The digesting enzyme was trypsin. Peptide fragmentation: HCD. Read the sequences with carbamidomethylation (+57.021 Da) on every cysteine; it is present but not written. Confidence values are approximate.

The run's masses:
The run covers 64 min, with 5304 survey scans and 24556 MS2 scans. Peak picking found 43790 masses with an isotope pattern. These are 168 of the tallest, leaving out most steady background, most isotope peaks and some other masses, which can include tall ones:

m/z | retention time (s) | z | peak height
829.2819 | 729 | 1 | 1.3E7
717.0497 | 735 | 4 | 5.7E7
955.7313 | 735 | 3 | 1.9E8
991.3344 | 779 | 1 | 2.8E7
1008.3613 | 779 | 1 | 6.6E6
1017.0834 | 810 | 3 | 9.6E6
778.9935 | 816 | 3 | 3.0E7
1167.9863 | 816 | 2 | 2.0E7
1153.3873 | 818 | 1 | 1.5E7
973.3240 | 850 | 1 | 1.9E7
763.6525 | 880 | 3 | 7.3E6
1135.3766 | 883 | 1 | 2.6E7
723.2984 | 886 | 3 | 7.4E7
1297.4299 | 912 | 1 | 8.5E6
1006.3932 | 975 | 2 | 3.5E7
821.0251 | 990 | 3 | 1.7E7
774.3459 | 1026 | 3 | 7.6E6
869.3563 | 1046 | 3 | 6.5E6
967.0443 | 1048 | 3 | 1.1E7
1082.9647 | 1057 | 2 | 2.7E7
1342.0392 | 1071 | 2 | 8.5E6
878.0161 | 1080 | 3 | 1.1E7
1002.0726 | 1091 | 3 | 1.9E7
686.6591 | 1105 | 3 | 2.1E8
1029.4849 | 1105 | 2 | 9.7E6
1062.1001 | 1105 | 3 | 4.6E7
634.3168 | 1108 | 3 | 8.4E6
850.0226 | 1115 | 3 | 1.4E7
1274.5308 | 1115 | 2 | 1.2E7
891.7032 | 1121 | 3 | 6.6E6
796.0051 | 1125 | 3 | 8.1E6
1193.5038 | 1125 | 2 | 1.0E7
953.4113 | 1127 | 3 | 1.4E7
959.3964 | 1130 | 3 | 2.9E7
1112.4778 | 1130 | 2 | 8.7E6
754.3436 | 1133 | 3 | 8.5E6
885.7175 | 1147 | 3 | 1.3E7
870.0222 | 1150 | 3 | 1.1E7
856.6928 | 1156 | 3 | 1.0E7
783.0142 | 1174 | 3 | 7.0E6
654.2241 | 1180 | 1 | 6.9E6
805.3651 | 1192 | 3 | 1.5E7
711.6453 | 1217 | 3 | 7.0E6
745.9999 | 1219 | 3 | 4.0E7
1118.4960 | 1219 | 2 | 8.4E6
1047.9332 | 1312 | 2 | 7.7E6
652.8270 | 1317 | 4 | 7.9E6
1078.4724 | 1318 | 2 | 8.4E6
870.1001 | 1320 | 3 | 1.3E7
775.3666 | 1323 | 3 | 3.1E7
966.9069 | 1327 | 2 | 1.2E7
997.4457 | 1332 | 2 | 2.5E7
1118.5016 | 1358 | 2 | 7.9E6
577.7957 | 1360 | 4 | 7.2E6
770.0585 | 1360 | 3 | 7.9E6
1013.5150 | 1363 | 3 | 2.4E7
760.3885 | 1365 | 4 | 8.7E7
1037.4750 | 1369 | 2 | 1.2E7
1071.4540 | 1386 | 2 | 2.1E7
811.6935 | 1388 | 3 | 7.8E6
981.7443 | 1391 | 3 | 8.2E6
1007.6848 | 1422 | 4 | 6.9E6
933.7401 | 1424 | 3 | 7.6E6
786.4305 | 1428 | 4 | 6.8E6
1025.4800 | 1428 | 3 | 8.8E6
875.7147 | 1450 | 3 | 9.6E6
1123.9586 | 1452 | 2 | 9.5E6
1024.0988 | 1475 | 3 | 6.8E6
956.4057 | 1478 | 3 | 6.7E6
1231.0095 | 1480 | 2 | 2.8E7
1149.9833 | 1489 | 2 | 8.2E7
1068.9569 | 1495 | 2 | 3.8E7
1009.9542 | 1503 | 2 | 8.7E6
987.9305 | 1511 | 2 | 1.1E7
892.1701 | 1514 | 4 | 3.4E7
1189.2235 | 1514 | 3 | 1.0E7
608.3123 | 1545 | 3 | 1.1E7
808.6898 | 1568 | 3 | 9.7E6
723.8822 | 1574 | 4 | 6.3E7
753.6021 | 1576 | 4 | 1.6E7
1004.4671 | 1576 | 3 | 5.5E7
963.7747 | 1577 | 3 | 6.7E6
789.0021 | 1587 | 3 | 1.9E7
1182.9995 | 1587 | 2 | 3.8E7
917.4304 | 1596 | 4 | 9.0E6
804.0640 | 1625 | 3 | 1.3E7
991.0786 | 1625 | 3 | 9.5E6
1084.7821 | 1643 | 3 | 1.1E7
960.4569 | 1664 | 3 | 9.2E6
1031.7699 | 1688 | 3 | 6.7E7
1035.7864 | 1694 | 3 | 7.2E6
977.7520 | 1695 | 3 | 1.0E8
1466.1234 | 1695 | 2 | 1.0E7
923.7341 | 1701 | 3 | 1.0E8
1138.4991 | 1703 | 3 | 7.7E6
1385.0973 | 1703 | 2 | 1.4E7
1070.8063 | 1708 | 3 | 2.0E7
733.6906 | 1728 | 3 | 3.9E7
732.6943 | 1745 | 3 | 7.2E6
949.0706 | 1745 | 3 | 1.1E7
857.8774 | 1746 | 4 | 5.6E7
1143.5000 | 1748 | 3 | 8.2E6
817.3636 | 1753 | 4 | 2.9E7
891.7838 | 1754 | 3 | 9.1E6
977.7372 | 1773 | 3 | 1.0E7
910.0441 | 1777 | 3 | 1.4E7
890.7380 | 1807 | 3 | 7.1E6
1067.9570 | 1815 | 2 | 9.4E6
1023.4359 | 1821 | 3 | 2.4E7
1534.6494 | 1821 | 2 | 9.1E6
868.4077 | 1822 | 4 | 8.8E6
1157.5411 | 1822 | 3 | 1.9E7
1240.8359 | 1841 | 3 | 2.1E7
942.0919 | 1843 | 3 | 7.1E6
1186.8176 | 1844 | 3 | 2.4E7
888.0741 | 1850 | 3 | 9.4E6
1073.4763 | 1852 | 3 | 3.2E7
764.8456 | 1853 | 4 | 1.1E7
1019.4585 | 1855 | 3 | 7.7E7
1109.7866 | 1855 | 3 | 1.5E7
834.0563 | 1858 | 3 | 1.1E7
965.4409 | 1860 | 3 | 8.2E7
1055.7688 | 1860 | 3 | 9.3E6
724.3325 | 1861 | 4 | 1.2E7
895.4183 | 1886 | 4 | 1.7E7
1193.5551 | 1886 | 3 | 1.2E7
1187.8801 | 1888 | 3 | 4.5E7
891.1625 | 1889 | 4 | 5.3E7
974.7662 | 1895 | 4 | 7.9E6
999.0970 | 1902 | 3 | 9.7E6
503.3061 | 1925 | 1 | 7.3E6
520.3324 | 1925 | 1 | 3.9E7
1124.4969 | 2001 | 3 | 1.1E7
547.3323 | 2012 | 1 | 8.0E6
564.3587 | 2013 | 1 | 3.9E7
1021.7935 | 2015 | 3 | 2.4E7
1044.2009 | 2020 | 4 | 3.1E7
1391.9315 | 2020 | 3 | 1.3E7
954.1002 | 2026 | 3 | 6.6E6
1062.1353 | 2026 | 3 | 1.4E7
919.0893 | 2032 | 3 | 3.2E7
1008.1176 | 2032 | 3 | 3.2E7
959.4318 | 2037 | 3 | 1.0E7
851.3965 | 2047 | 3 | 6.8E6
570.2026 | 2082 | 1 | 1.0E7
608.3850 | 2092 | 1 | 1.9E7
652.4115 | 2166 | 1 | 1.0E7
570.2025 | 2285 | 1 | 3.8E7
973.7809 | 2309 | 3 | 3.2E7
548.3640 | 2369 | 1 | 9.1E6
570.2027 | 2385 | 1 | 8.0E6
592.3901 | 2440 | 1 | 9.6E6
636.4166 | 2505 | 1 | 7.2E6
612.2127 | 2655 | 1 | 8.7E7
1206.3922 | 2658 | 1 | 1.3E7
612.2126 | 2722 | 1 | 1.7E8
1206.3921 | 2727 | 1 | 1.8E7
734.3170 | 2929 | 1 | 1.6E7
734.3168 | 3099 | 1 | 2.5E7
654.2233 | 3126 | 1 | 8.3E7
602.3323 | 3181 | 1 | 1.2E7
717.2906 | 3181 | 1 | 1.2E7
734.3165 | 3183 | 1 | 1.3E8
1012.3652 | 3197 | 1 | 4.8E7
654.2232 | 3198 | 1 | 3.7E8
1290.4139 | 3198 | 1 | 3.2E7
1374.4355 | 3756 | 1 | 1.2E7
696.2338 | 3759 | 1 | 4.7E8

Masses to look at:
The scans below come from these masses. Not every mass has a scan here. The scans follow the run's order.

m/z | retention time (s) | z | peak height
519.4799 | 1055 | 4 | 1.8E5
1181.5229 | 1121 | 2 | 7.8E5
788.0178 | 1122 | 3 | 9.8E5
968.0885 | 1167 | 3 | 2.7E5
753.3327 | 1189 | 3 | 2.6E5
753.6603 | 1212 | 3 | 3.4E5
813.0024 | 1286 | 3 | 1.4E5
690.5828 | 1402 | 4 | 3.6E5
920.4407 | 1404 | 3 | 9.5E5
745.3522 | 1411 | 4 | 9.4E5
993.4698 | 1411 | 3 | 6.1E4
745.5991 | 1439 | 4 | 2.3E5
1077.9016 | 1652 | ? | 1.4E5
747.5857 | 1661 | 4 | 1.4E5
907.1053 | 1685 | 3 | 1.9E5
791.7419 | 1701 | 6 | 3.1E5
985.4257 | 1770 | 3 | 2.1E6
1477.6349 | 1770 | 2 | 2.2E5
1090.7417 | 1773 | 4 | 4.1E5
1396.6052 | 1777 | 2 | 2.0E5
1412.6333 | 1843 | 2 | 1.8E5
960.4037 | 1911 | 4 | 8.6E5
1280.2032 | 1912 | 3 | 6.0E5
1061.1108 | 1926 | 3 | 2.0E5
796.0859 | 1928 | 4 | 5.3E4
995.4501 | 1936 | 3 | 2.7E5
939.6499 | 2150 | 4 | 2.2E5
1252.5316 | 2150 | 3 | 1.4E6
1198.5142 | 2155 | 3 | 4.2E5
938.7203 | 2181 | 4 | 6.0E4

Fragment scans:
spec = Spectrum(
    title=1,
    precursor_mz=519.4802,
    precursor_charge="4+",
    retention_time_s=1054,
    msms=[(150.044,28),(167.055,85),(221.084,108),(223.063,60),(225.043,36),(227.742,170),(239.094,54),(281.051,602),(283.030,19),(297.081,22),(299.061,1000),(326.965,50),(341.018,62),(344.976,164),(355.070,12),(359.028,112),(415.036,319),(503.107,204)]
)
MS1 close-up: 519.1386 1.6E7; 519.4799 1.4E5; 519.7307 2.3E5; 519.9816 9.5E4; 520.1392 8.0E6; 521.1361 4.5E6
Fragment ions: no ion series assigned
Shortlist:
  SNLGADAPHQNGECHPNEK (0.60)

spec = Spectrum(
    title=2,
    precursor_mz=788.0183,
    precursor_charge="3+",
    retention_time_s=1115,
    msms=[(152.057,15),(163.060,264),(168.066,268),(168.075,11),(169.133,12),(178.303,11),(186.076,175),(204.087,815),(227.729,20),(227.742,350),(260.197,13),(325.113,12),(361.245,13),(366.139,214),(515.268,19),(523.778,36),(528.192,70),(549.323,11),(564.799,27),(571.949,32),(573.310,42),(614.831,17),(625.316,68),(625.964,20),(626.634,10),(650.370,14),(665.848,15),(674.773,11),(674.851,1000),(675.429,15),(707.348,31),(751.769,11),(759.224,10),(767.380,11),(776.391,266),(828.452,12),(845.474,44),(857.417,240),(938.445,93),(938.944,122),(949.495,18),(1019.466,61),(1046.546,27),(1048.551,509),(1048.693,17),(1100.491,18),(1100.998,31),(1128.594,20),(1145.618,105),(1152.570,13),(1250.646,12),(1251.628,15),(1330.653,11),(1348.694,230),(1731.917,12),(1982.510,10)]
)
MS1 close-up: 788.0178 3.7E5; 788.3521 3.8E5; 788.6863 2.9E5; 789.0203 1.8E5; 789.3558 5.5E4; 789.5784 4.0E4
Fragment ions: 168.066 -> oxonium HexNAc-2H2O, 169.133 -> a2, 186.076 -> oxonium HexNAc-H2O, 204.087 -> oxonium HexNAc, 260.197 -> y2, 361.245 -> y3, 366.139 -> oxonium HexHexNAc, 515.268 -> y10-NH3(2+), 523.778 -> y10(2+), 528.192 -> oxonium Hex2HexNAc, 549.323 -> y5, 571.949 -> Y3(3+), 573.310 -> Y0(2+), 625.964 -> Y4(3+), 650.370 -> y6, 674.851 -> Y1(2+), 776.391 -> Y2(2+), 857.417 -> Y3(2+), 938.445 -> Y4(2+), 938.944 -> Y4(2+) isotope, 949.495 -> y9, 1019.466 -> Y5(2+), 1046.546 -> y10, 1145.618 -> Y0, 1348.694 -> Y1
Shortlist:
  VPGN[+1216.4229]QTSTTLK (0.90)

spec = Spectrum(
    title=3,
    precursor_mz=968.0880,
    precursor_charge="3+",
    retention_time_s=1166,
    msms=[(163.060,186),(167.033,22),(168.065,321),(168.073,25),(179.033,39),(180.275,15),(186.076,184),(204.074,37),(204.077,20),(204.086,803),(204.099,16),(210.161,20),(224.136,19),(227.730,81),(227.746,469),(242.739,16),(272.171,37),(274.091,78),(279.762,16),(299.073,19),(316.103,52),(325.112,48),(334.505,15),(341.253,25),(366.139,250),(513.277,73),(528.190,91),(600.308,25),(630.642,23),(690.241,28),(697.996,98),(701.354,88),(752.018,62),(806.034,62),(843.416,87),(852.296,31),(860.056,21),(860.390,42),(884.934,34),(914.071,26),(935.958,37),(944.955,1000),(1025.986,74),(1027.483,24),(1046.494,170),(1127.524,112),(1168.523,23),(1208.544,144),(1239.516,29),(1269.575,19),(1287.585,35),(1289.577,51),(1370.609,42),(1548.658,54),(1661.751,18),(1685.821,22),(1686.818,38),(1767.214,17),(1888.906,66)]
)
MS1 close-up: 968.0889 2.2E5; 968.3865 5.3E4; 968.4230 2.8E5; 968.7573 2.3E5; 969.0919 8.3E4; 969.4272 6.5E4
Fragment ions: 168.065 -> oxonium HexNAc-2H2O, 186.076 -> oxonium HexNAc-H2O, 204.086 -> oxonium HexNAc, 210.161 -> b2-H2O, 272.171 -> y2, 341.253 -> b3, 366.139 -> oxonium HexHexNAc, 513.277 -> y5, 528.190 -> oxonium Hex2HexNAc, 600.308 -> y6, 697.996 -> Y2(3+), 701.354 -> y7, 752.018 -> Y3(3+), 806.034 -> Y4(3+), 843.416 -> Y0(2+), 860.056 -> Y5(3+), 860.390 -> Y5(3+) isotope, 944.955 -> Y1(2+), 1027.483 -> y10, 1046.494 -> Y2(2+), 1127.524 -> Y3(2+), 1168.523 -> y12-NH3, 1208.544 -> Y4(2+), 1289.577 -> Y5(2+), 1685.821 -> Y0, 1686.818 -> Y0 isotope, 1888.906 -> Y1
Shortlist:
  KVICTGPN[+1216.4229]DTSPGSPR (0.90)

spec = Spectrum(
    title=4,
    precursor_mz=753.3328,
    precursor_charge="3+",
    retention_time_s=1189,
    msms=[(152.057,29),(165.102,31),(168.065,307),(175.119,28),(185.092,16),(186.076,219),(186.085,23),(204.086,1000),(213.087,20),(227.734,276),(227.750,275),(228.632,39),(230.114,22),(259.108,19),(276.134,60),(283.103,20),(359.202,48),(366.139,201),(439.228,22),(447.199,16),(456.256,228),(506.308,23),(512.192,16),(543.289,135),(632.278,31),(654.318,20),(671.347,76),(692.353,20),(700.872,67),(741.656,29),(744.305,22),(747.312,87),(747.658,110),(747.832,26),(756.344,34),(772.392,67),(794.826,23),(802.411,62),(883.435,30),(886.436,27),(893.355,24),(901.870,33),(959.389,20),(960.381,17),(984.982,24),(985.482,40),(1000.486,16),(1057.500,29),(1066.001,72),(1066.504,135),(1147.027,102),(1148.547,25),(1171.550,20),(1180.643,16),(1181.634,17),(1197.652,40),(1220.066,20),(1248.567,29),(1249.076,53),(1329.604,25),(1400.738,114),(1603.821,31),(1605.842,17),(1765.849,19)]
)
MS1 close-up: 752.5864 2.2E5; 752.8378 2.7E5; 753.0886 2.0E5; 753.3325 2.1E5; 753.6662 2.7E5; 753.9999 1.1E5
Fragment ions: 175.119 -> y1, 228.632 -> y4(2+), 259.108 -> b2-NH3, 276.134 -> b2, 359.202 -> y3, 439.228 -> y4-NH3, 447.199 -> b4, 456.256 -> y4, 543.289 -> y5, 632.278 -> b6, 654.318 -> y6-NH3, 671.347 -> y6, 747.312 -> b7, 747.658 -> p-NH3(3+), 747.832 -> y14-NH3(2+), 756.344 -> y14(2+), 772.392 -> y7, 886.436 -> y8, 959.389 -> b9, 1000.486 -> y9, 1057.500 -> y10, 1171.550 -> y11
Shortlist:
  FQGNANDPDQNGNNTQSPPSR (0.99)

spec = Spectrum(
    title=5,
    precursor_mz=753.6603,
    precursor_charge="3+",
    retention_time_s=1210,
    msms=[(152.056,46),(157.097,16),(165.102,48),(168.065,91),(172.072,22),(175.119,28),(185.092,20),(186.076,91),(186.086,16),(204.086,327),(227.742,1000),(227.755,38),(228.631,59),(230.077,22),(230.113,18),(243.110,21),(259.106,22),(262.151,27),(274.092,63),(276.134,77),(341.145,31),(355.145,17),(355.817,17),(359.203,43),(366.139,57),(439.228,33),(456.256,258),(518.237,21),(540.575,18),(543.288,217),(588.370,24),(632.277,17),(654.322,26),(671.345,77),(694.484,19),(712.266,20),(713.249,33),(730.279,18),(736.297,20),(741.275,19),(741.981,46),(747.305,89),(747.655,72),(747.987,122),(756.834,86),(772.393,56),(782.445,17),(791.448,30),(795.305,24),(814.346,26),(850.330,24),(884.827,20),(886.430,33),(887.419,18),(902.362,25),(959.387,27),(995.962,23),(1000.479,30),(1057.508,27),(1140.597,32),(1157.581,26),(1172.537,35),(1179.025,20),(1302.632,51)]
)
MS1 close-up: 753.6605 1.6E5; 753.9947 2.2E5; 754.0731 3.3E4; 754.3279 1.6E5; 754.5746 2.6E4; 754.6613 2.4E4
Against scan 4, this peptide measures about 0.98 Da heavier. Shared peaks include scan 4's y4, y4(2+), y5, y6, y7, y8, y9 and y10. Shifted by that mass, divided by the ion's charge: that scan's y11 to 1172.537, y14(2+) to 756.834.
Fragment ions: 175.119 -> y1, 228.631 -> y4(2+), 243.110 -> int GNA, 259.106 -> b2-NH3, 262.151 -> y2, 276.134 -> b2, 341.145 -> int PDQ, 359.203 -> y3, 439.228 -> y4-NH3, 456.256 -> y4, 518.237 -> b5, 543.288 -> y5, 632.277 -> b6, 654.322 -> y6-NH3, 671.345 -> y6, 730.279 -> b7-NH3, 747.305 -> b7, 747.655 -> p-H2O(3+), 747.987 -> p-NH3(3+), 756.834 -> y14(2+), 772.393 -> y7, 814.346 -> y15(2+), 886.430 -> y8, 959.387 -> b9, 1000.479 -> y9, 1057.508 -> y10, 1172.537 -> y11
Shortlist:
  FQGNANDPDQN[+0.9840]GNNTQSPPSR (0.98)

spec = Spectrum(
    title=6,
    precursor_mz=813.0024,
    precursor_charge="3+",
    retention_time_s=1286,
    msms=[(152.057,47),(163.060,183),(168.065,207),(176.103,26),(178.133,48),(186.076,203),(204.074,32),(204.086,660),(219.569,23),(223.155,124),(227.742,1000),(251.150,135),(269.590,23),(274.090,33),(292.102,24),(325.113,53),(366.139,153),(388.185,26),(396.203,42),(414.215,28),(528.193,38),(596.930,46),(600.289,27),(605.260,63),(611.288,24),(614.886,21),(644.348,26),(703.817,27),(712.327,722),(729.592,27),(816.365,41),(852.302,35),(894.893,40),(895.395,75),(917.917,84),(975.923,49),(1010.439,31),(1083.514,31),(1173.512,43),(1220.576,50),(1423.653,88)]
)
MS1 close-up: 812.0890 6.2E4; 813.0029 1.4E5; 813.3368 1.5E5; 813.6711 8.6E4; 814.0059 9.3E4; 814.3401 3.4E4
Fragment ions: 168.065 -> oxonium HexNAc-2H2O, 186.076 -> oxonium HexNAc-H2O, 204.086 -> oxonium HexNAc, 223.155 -> a2, 251.150 -> b2, 366.139 -> oxonium HexHexNAc, 388.185 -> y4-NH3, 396.203 -> b3-H2O, 414.215 -> b3, 528.193 -> oxonium Hex2HexNAc, 596.930 -> Y3(3+), 600.289 -> b4, 712.327 -> Y1(2+), 816.365 -> b6, 894.893 -> Y3(2+), 895.395 -> Y3(2+) isotope, 975.923 -> Y4(2+), 1083.514 -> y9, 1220.576 -> Y0, 1423.653 -> Y1
Shortlist:
  HIYWTDSGNK with an N-glycan of about 1216 Da, composition not settled (0.90)

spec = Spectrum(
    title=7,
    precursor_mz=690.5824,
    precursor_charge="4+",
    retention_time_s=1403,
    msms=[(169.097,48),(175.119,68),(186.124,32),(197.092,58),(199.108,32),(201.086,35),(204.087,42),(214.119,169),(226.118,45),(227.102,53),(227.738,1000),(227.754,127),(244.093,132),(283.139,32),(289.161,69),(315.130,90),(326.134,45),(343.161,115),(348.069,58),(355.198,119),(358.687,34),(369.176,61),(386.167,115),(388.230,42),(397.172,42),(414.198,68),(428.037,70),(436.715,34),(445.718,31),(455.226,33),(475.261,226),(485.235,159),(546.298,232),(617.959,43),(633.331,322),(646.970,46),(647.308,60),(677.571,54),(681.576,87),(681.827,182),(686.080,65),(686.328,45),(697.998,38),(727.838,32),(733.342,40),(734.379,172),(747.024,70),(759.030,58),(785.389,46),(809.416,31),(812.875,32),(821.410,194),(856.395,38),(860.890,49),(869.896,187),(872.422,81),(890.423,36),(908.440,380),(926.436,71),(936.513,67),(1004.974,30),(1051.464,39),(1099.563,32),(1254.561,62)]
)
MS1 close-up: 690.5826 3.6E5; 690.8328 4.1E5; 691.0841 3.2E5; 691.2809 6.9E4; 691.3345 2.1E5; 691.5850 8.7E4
Fragment ions: 169.097 -> int AP, 175.119 -> y1, 186.124 -> a2, 197.092 -> b2-NH3, 199.108 -> int PE-CO, 201.086 -> int EA, 214.119 -> b2, 226.118 -> int PQ, 227.102 -> int PE, 244.093 -> int NE, 289.161 -> y2, 315.130 -> int NEA, 326.134 -> b3-NH3, 343.161 -> b3, 355.198 -> int PEK, 358.687 -> y7-H2O(2+), 369.176 -> int EAAP, 386.167 -> int NEAA, 388.230 -> y3, 397.172 -> b4-NH3, 414.198 -> b4, 445.718 -> y9-H2O(2+), 475.261 -> y4, 485.235 -> b5, 546.298 -> y5, 633.331 -> y6, 686.080 -> p-H2O(4+), 686.328 -> p-NH3(4+), 734.379 -> y7, 759.030 -> y23(3+), 812.875 -> b16(2+), 821.410 -> y8, 860.890 -> b18-H2O(2+), 869.896 -> b18(2+), 890.423 -> y9-H2O, 908.440 -> y9, 926.436 -> b19(2+)
Shortlist:
  VNEAAPEKPQEDSGTAGGISSTSASVNR (0.99)

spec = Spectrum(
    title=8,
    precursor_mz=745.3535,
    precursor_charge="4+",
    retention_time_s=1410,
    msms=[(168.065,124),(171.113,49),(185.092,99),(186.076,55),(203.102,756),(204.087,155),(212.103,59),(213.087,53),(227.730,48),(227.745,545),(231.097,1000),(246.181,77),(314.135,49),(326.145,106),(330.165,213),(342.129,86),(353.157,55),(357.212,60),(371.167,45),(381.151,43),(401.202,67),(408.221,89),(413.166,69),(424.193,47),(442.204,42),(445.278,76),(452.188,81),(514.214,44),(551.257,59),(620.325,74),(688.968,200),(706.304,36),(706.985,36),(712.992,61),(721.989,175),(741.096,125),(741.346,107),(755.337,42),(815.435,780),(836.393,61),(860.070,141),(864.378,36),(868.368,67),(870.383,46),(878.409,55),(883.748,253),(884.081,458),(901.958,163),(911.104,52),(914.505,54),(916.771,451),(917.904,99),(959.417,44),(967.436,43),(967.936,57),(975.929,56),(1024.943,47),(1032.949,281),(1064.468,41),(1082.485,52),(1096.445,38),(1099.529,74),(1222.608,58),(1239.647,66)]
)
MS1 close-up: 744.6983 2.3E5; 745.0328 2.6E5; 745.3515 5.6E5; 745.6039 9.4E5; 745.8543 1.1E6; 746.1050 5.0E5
Fragment ions: 171.113 -> int VA, 203.102 -> a2, 212.103 -> int PN, 213.087 -> b2-H2O, 231.097 -> b2, 246.181 -> y2, 314.135 -> int PTD, 326.145 -> int PNN, 330.165 -> b3, 357.212 -> y3-NH3, 371.167 -> int AGNQ, 381.151 -> int AGDH, 401.202 -> b4, 408.221 -> y8(2+), 442.204 -> int NQAQ, 445.278 -> y4, 514.214 -> int PTDAE, 620.325 -> y12(2+), 688.968 -> b20(3+), 721.989 -> b21(3+), 741.096 -> p-NH3(4+), 741.346 -> p-NH3(4+) isotope, 815.435 -> y8, 836.393 -> y24(3+), 860.070 -> y25(3+), 870.383 -> b17(2+), 883.748 -> y26(3+), 884.081 -> y26(3+) isotope, 914.505 -> y9, 916.771 -> y27(3+), 975.929 -> b19(2+), 1032.949 -> b20(2+), 1082.485 -> b21(2+), 1099.529 -> y21(2+), 1222.608 -> y12-NH3, 1239.647 -> y12
Shortlist:
  TEVAAGDHPTDAEMKGEPNNVAGNQAQVK (0.90)

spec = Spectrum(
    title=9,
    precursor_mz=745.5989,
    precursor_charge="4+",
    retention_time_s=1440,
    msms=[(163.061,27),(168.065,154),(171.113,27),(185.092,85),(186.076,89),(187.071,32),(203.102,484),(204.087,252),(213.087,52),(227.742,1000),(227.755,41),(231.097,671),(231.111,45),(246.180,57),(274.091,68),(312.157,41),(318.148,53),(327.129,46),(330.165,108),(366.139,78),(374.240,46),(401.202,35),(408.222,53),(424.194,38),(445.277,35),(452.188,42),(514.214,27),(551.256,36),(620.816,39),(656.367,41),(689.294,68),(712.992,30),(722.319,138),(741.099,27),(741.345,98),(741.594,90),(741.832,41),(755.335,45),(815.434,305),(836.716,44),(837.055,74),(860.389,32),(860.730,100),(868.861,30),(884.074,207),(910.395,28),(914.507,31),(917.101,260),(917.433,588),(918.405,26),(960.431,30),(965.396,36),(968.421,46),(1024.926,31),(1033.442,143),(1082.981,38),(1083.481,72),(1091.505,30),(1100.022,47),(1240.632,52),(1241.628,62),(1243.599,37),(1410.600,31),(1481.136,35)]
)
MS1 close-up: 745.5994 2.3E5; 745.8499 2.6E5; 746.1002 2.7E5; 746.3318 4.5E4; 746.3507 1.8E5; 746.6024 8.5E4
Fragment ions: 171.113 -> int VA, 187.071 -> int DA, 203.102 -> a2, 213.087 -> b2-H2O, 231.097 -> b2, 246.180 -> y2, 312.157 -> b3-H2O, 327.129 -> int PNN[+0.9840], 330.165 -> b3, 374.240 -> y3, 401.202 -> b4, 408.222 -> y8(2+), 445.277 -> y4, 514.214 -> int PTDAE, 620.816 -> y12(2+), 689.294 -> b20(3+), 722.319 -> b21(3+), 741.099 -> p-H2O(4+), 741.345 -> p-NH3(4+), 741.594 -> p-NH3(4+) isotope, 815.434 -> y8, 836.716 -> y24(3+), 837.055 -> y24(3+) isotope, 860.389 -> y25(3+), 884.074 -> y26(3+), 910.395 -> b18-NH3(2+), 914.507 -> y9, 917.101 -> y27(3+), 917.433 -> y27(3+) isotope, 1024.926 -> b20-NH3(2+), 1033.442 -> b20(2+), 1082.981 -> b21(2+), 1083.481 -> b21(2+) isotope, 1091.505 -> y21-NH3(2+), 1100.022 -> y21(2+), 1240.632 -> y12, 1241.628 -> y12 isotope
Shortlist:
  TEVAAGDHPTDAEMKGEPNN[+0.9840]VAGNQAQVK (0.45)
  TEVAAGDHPTDAEMKGEPN[+0.9840]NVAGNQAQVK (0.40)
Positional isomers that this scan does not fully resolve.

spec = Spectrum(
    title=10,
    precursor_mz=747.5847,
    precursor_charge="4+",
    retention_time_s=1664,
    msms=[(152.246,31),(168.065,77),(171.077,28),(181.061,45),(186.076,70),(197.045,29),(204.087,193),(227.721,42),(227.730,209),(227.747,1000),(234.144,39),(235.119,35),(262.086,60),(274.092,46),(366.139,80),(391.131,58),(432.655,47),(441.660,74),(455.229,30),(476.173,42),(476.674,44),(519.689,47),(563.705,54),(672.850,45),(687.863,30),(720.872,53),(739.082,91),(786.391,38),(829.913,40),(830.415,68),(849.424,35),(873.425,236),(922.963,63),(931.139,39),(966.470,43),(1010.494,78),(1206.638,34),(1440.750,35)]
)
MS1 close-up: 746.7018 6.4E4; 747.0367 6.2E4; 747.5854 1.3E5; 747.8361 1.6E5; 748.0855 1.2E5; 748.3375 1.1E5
Fragment ions: 234.144 -> y2, 262.086 -> b2, 391.131 -> b3, 720.872 -> y14(2+), 786.391 -> y15(2+), 829.913 -> y16(2+), 830.415 -> y16(2+) isotope, 873.425 -> y17(2+), 922.963 -> y18(2+), 966.470 -> y19(2+), 1206.638 -> y12, 1440.750 -> y14
Shortlist:
  NM[+15.9949]ESSSETSSSVSSMPHSSSIANLQTASK (0.90)

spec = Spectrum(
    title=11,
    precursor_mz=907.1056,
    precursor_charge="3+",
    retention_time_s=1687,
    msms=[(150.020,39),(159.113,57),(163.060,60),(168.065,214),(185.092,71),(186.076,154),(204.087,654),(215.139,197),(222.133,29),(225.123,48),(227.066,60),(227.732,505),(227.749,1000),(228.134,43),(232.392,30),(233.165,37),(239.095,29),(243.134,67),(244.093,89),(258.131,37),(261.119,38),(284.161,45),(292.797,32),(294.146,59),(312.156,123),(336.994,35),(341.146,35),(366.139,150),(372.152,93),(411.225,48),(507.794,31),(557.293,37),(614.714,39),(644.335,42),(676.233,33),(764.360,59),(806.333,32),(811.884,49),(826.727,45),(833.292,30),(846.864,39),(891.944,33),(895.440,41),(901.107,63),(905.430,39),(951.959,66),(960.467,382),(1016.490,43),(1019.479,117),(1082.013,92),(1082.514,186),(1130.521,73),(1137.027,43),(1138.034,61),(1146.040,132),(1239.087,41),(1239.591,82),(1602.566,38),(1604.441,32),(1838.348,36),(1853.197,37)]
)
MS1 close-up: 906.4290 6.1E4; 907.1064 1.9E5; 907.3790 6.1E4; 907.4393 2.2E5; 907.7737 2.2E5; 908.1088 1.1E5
Fragment ions: 215.139 -> a2, 225.123 -> b2-H2O, 243.134 -> b2, 312.156 -> b3-H2O, 341.146 -> int DQP, 372.152 -> int QDQ, 411.225 -> b4-H2O, 557.293 -> b5, 644.335 -> y6, 811.884 -> y16(2+), 901.107 -> p-H2O(3+), 905.430 -> y9, 951.959 -> y19-NH3(2+), 960.467 -> y19(2+), 1019.479 -> y10, 1082.013 -> y21(2+), 1082.514 -> y21(2+) isotope, 1137.027 -> y22-H2O(2+), 1146.040 -> y22(2+), 1239.087 -> y24(2+), 1239.591 -> y24(2+) isotope
Shortlist:
  ELSVQDQPSLSSTSLQNSSSHTTSAK (0.90)

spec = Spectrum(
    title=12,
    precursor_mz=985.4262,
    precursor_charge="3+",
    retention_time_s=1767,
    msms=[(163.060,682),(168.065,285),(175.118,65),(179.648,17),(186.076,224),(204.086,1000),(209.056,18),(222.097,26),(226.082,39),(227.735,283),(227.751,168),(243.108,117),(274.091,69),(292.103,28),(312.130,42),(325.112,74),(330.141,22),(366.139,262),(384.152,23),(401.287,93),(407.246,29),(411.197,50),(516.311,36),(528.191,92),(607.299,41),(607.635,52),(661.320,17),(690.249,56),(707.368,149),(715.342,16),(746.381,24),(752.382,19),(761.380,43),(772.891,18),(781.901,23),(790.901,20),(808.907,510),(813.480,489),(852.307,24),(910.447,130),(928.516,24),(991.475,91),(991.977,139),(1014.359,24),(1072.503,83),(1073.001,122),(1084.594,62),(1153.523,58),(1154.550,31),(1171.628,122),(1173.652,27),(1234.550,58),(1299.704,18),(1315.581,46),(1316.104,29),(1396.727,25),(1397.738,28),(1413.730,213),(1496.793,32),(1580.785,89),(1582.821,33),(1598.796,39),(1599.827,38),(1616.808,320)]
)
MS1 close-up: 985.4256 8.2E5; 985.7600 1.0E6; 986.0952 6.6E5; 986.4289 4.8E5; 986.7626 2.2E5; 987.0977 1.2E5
Fragment ions: 168.065 -> oxonium HexNAc-2H2O, 175.118 -> y1, 186.076 -> oxonium HexNAc-H2O, 204.086 -> oxonium HexNAc, 226.082 -> b2-NH3, 243.108 -> b2, 312.130 -> b3-H2O, 330.141 -> b3, 366.139 -> oxonium HexHexNAc, 401.287 -> y3, 407.246 -> y7(2+), 411.197 -> b4-H2O, 516.311 -> y4, 528.191 -> oxonium Hex2HexNAc, 607.299 -> Y2(3+), 607.635 -> Y2(3+) isotope, 661.320 -> Y3(3+), 707.368 -> Y0(2+), 715.342 -> Y4(3+), 808.907 -> Y1(2+), 813.480 -> y7, 910.447 -> Y2(2+), 928.516 -> y8, 991.475 -> Y3(2+), 991.977 -> Y3(2+) isotope, 1072.503 -> Y4(2+), 1073.001 -> Y4(2+) isotope, 1084.594 -> y10, 1153.523 -> Y5(2+), 1171.628 -> y11, 1299.704 -> y12, 1413.730 -> Y0, 1616.808 -> Y1
Shortlist:
  NQSVGDPTVDLIR, glycosylated (about 1541 Da of glycan, composition uncertain) (0.90)

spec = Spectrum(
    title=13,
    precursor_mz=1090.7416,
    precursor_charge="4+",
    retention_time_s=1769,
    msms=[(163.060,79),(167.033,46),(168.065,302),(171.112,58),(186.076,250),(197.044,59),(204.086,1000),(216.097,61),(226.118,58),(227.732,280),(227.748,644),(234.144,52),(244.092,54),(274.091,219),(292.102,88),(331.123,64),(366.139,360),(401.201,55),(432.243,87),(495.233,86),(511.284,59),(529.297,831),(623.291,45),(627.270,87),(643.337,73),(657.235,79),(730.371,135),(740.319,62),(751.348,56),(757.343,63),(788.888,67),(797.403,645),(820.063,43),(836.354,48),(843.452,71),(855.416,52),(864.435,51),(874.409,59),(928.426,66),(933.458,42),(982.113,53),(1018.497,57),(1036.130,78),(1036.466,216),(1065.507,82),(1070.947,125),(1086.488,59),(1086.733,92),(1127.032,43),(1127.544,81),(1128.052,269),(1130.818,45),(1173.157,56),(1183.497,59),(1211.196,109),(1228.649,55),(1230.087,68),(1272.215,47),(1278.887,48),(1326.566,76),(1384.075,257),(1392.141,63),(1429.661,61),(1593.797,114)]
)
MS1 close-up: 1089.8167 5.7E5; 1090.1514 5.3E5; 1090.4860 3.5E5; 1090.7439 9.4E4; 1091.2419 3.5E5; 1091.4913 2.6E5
Fragment ions: 171.112 -> b2, 234.144 -> y2, 331.123 -> int SQD, 432.243 -> y4, 495.233 -> int PPWN, 511.284 -> y5-H2O, 529.297 -> y5, 623.291 -> int PPWNQ, 627.270 -> int PQSAQD, 643.337 -> y6, 730.371 -> y7, 740.319 -> b7-NH3, 751.348 -> int PPWNQQ, 757.343 -> b7, 788.888 -> y14-NH3(2+), 797.403 -> y14(2+), 843.452 -> y8, 1070.947 -> b20(2+), 1086.488 -> p-NH3(4+), 1086.733 -> p-NH3(4+) isotope, 1183.497 -> b22(2+), 1326.566 -> b25(2+), 1384.075 -> b26(2+), 1593.797 -> y14
Shortlist:
  GISQDQQPETEAEASHCGTNPQSAQDPPWNQQISNPPTSK (0.90)

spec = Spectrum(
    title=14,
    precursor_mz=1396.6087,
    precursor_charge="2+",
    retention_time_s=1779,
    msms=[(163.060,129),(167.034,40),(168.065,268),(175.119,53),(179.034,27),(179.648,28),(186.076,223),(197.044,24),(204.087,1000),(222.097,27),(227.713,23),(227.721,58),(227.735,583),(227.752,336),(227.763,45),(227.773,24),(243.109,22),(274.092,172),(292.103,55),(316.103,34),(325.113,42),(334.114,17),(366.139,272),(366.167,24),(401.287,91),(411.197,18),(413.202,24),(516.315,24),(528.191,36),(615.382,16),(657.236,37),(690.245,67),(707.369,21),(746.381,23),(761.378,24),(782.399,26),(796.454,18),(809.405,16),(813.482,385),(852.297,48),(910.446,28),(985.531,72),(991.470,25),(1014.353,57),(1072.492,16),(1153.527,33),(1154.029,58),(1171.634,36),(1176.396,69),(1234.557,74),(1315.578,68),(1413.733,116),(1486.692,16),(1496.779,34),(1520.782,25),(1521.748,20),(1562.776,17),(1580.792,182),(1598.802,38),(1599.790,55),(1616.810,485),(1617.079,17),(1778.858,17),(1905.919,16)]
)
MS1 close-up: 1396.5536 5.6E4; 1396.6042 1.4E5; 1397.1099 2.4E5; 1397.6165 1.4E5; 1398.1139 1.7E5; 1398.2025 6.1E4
Fragment ions: 168.065 -> oxonium HexNAc-2H2O, 175.119 -> y1, 186.076 -> oxonium HexNAc-H2O, 204.087 -> oxonium HexNAc, 243.109 -> b2, 366.139 -> oxonium HexHexNAc, 401.287 -> y3, 411.197 -> b4-H2O, 413.202 -> int DPTV, 516.315 -> y4, 528.191 -> oxonium Hex2HexNAc, 615.382 -> y5, 707.369 -> Y0(2+), 796.454 -> y7-NH3, 813.482 -> y7, 910.446 -> Y2(2+), 985.531 -> y9, 991.470 -> Y3(2+), 1153.527 -> Y5(2+), 1154.029 -> Y5(2+) isotope, 1171.634 -> y11, 1413.733 -> Y0, 1616.810 -> Y1
Shortlist:
  NQSVGDPTVDLIR plus an N-glycan near 1378 Da; its composition is open (0.90)

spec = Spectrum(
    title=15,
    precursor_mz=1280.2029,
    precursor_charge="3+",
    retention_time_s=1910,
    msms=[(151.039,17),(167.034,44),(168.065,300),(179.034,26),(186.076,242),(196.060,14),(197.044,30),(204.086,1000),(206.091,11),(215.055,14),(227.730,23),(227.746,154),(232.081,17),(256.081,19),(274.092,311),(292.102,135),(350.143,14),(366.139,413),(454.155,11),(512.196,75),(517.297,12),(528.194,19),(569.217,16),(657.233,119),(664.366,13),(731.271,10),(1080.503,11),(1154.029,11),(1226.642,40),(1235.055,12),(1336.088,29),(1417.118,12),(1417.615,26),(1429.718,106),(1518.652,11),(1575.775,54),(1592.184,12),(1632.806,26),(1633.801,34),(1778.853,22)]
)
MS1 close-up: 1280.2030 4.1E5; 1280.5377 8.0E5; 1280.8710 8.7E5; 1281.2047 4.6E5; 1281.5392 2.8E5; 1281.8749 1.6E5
Fragment ions: 168.065 -> oxonium HexNAc-2H2O, 186.076 -> oxonium HexNAc-H2O, 204.086 -> oxonium HexNAc, 274.092 -> oxonium NeuAc-H2O, 292.102 -> oxonium NeuAc, 366.139 -> oxonium HexHexNAc, 512.196 -> oxonium HexHexNAcFuc, 517.297 -> y4, 528.194 -> oxonium Hex2HexNAc, 657.233 -> oxonium HexHexNAcNeuAc, 664.366 -> y5, 1226.642 -> Y0, 1429.718 -> Y1, 1575.775 -> Y1+Fuc, 1632.806 -> Y2, 1633.801 -> Y2 isotope, 1778.853 -> Y2+Fuc
Shortlist:
  FINSTFLEQK, glycosylated (about 2612 Da of glycan, composition uncertain) (0.90)

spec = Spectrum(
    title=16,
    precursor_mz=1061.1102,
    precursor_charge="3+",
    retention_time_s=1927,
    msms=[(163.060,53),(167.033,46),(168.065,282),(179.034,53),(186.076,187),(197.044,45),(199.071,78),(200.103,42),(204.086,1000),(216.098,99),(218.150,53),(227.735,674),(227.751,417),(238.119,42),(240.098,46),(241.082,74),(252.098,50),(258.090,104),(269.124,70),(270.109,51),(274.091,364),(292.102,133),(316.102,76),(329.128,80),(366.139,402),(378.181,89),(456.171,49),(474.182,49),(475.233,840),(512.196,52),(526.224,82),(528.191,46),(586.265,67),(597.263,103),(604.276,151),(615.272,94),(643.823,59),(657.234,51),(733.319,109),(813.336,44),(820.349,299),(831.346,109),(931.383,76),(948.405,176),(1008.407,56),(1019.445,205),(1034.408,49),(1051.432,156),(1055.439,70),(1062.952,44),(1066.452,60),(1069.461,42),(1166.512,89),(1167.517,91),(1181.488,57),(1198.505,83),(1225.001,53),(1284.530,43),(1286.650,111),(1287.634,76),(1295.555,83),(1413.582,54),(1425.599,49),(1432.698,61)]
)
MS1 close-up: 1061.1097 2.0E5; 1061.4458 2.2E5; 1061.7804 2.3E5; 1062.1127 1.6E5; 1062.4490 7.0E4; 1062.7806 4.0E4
Fragment ions: 218.150 -> y2, 238.119 -> y4(2+), 270.109 -> b3-H2O, 329.128 -> int PCA, 378.181 -> y3, 474.182 -> int SQEE, 475.233 -> y4, 526.224 -> b5-H2O, 586.265 -> y5-H2O, 597.263 -> b6-H2O, 604.276 -> y5, 615.272 -> b6, 733.319 -> y6, 813.336 -> b8-H2O, 820.349 -> y7, 831.346 -> b8, 931.383 -> y8-NH3, 948.405 -> y8, 1019.445 -> y9, 1034.408 -> b10-NH3, 1051.432 -> b10, 1055.439 -> p-NH3(3+), 1166.512 -> y10, 1167.517 -> y10 isotope, 1198.505 -> b11, 1295.555 -> y11, 1413.582 -> b13
Shortlist:
  EGTQQASEGYFSQSQEEEFAQSEEPCAK (0.99)

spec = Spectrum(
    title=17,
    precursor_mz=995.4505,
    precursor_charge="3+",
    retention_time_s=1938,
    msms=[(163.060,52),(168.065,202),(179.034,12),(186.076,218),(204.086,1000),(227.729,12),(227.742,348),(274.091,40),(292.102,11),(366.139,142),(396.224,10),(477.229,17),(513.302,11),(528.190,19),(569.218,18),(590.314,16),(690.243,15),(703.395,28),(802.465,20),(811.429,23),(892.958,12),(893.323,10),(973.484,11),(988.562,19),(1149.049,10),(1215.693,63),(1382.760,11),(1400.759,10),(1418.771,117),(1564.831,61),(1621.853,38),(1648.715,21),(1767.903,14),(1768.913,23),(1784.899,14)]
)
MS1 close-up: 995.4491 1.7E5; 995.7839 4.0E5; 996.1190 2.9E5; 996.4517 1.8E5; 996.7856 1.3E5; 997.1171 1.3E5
Fragment ions: 168.065 -> oxonium HexNAc-2H2O, 186.076 -> oxonium HexNAc-H2O, 204.086 -> oxonium HexNAc, 366.139 -> oxonium HexHexNAc, 396.224 -> b4-H2O, 477.229 -> y5, 513.302 -> b5, 528.190 -> oxonium Hex2HexNAc, 590.314 -> y6, 703.395 -> y7, 802.465 -> y8, 811.429 -> Y2(2+), 973.484 -> Y4(2+), 988.562 -> y10, 1215.693 -> Y0, 1418.771 -> Y1, 1564.831 -> Y1+Fuc, 1621.853 -> Y2, 1767.903 -> Y2+Fuc, 1768.913 -> Y2+Fuc isotope
Shortlist:
  NLSVVILGASDK, glycosylated (about 1769 Da of glycan, composition uncertain) (0.90)

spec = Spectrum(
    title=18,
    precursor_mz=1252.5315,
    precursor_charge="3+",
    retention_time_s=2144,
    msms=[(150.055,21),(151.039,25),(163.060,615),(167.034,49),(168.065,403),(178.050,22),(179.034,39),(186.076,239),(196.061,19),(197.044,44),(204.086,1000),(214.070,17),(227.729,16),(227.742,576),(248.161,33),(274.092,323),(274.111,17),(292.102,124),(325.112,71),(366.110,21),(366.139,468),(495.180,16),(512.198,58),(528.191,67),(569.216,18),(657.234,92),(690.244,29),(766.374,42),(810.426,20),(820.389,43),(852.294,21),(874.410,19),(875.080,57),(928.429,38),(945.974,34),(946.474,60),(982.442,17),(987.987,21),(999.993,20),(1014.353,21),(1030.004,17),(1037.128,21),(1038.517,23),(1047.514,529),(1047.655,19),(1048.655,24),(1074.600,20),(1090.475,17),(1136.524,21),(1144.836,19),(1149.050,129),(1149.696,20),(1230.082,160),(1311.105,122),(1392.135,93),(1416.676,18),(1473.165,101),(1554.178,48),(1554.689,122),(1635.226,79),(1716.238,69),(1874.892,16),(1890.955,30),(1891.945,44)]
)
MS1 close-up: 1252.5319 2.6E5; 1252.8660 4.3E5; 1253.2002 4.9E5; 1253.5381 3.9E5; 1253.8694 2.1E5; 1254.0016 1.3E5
Fragment ions: 168.065 -> oxonium HexNAc-2H2O, 186.076 -> oxonium HexNAc-H2O, 204.086 -> oxonium HexNAc, 248.161 -> y2, 366.139 -> oxonium HexHexNAc, 528.191 -> oxonium Hex2HexNAc, 766.374 -> Y2(3+), 820.389 -> Y3(3+), 874.410 -> Y4(3+), 928.429 -> Y5(3+), 945.974 -> Y0(2+), 946.474 -> Y0(2+) isotope, 1047.514 -> Y1(2+), 1074.600 -> y9, 1136.524 -> b10-H2O, 1149.050 -> Y2(2+), 1230.082 -> Y3(2+), 1311.105 -> Y4(2+), 1392.135 -> Y5(2+), 1416.676 -> b12, 1890.955 -> Y0, 1891.945 -> Y0 isotope
Shortlist:
  VDCTPLMHSLVYNLTK, glycosylated (about 1865 Da of glycan, composition uncertain) (0.90)

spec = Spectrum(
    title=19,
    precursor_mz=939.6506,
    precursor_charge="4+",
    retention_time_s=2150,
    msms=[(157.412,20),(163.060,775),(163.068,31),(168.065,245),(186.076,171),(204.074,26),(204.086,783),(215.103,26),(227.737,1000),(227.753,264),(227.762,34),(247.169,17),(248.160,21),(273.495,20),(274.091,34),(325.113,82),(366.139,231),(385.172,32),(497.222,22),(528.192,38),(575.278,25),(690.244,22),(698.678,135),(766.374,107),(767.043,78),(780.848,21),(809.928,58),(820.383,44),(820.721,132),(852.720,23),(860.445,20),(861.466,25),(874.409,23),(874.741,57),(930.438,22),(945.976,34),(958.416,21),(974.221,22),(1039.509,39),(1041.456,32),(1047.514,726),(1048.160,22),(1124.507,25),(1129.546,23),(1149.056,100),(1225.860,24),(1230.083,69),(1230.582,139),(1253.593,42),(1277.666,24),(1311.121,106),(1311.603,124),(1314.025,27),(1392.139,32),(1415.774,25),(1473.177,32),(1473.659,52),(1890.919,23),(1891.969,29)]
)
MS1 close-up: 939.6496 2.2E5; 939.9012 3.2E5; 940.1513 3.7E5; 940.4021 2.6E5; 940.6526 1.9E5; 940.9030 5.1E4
Fragment ions: 168.065 -> oxonium HexNAc-2H2O, 186.076 -> oxonium HexNAc-H2O, 204.086 -> oxonium HexNAc, 215.103 -> b2, 248.160 -> y2, 366.139 -> oxonium HexHexNAc, 528.192 -> oxonium Hex2HexNAc, 698.678 -> Y1(3+), 766.374 -> Y2(3+), 820.383 -> Y3(3+), 874.409 -> Y4(3+), 874.741 -> Y4(3+) isotope, 945.976 -> Y0(2+), 1041.456 -> b9, 1047.514 -> Y1(2+), 1149.056 -> Y2(2+), 1230.083 -> Y3(2+), 1230.582 -> Y3(2+) isotope, 1253.593 -> b11, 1311.121 -> Y4(2+), 1392.139 -> Y5(2+), 1415.774 -> y12, 1890.919 -> Y0
Shortlist:
  VDCTPLMHSLVYN[+1864.6342]LTK (0.90)

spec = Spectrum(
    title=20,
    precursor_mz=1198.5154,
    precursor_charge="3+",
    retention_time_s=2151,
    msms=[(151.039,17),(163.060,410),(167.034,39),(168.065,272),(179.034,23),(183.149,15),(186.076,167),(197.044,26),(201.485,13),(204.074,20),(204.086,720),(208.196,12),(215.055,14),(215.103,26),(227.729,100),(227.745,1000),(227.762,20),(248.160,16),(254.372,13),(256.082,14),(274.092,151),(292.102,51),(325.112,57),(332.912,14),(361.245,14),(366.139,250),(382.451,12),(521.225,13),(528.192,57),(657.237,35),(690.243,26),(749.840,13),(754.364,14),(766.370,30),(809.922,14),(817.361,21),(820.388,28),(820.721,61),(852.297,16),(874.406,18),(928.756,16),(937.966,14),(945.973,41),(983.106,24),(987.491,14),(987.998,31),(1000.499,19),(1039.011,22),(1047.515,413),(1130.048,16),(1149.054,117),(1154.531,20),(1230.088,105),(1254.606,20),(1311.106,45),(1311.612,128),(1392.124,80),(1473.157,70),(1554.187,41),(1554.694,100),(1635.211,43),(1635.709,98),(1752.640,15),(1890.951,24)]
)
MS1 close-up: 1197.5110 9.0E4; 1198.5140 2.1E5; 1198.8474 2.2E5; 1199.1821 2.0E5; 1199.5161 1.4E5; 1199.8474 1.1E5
Fragment ions: 168.065 -> oxonium HexNAc-2H2O, 186.076 -> oxonium HexNAc-H2O, 204.086 -> oxonium HexNAc, 215.103 -> b2, 248.160 -> y2, 361.245 -> y3, 366.139 -> oxonium HexHexNAc, 521.225 -> b9(2+), 528.192 -> oxonium Hex2HexNAc, 766.370 -> Y2(3+), 817.361 -> b7, 820.388 -> Y3(3+), 820.721 -> Y3(3+) isotope, 874.406 -> Y4(3+), 945.973 -> Y0(2+), 1047.515 -> Y1(2+), 1149.054 -> Y2(2+), 1154.531 -> b10, 1230.088 -> Y3(2+), 1311.106 -> Y4(2+), 1311.612 -> Y4(2+) isotope, 1392.124 -> Y5(2+), 1890.951 -> Y0
Shortlist:
  VDCTPLMHSLVYNLTK carrying about 1703 Da of N-glycan of unsettled composition (0.90)

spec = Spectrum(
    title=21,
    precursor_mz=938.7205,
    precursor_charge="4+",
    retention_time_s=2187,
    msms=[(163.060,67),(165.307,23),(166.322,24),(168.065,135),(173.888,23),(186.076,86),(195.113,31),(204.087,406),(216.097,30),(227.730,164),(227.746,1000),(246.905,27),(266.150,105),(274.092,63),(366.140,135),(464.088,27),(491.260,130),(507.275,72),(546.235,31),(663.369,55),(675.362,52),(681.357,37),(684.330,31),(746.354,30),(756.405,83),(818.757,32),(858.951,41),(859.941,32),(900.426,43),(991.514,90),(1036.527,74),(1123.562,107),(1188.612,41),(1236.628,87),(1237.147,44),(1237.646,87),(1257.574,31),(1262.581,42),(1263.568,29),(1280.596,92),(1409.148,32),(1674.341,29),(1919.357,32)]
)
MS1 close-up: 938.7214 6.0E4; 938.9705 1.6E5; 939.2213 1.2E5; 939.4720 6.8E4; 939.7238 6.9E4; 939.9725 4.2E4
Fragment ions: 507.275 -> y5, 663.369 -> y7, 746.354 -> b7, 858.951 -> y18(2+), 991.514 -> y21(2+), 1036.527 -> y11, 1123.562 -> y12, 1262.581 -> b12-H2O, 1263.568 -> b12-NH3, 1280.596 -> b12
Shortlist:
  SLSCANLSTFAQPPPAQPPAPPASQLSGSQTGVSSSVK (0.60)

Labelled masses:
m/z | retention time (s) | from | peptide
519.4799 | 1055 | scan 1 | SNLGADAPHQNGECHPNEK (uncertain)
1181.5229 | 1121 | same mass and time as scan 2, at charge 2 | VPGN[+1216.4229]QTSTTLK
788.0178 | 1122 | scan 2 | VPGN[+1216.4229]QTSTTLK
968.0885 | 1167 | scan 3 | KVICTGPN[+1216.4229]DTSPGSPR
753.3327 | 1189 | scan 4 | FQGNANDPDQNGNNTQSPPSR
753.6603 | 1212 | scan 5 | FQGNANDPDQN[+0.9840]GNNTQSPPSR
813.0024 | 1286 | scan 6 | HIYWTDSGNK, glycosylated (about 1216 Da of glycan, composition uncertain)
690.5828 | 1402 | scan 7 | VNEAAPEKPQEDSGTAGGISSTSASVNR
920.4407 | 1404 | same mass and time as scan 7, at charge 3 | VNEAAPEKPQEDSGTAGGISSTSASVNR
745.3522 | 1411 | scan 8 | TEVAAGDHPTDAEMKGEPNNVAGNQAQVK
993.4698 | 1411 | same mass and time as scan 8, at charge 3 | TEVAAGDHPTDAEMKGEPNNVAGNQAQVK
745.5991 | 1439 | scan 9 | TEVAAGDHPTDAEMKGEPNN[+0.9840]VAGNQAQVK (site uncertain)
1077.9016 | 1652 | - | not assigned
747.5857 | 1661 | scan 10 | NM[+15.9949]ESSSETSSSVSSMPHSSSIANLQTASK
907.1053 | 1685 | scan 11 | ELSVQDQPSLSSTSLQNSSSHTTSAK
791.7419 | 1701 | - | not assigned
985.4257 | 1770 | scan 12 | NQSVGDPTVDLIR plus an N-glycan near 1541 Da; its composition is open
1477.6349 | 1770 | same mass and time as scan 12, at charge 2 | NQSVGDPTVDLIR, glycosylated (about 1541 Da of glycan, composition uncertain)
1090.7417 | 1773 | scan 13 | GISQDQQPETEAEASHCGTNPQSAQDPPWNQQISNPPTSK
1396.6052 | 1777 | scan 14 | NQSVGDPTVDLIR, glycosylated (about 1378 Da of glycan, composition uncertain)
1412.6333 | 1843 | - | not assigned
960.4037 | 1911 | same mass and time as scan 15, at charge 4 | FINSTFLEQK plus an N-glycan near 2612 Da; its composition is open
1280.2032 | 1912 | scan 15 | FINSTFLEQK, glycosylated (about 2612 Da of glycan, composition uncertain)
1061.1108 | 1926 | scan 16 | EGTQQASEGYFSQSQEEEFAQSEEPCAK
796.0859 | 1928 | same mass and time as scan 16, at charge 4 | EGTQQASEGYFSQSQEEEFAQSEEPCAK
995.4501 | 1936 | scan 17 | NLSVVILGASDK with an N-glycan of about 1769 Da, composition not settled
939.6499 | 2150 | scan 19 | VDCTPLMHSLVYN[+1864.6342]LTK
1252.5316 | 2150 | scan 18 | VDCTPLMHSLVYNLTK, glycosylated (about 1865 Da of glycan, composition uncertain)
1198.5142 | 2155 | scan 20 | VDCTPLMHSLVYNLTK plus an N-glycan near 1703 Da; its composition is open
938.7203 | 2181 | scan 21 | SLSCANLSTFAQPPPAQPPAPPASQLSGSQTGVSSSVK (uncertain)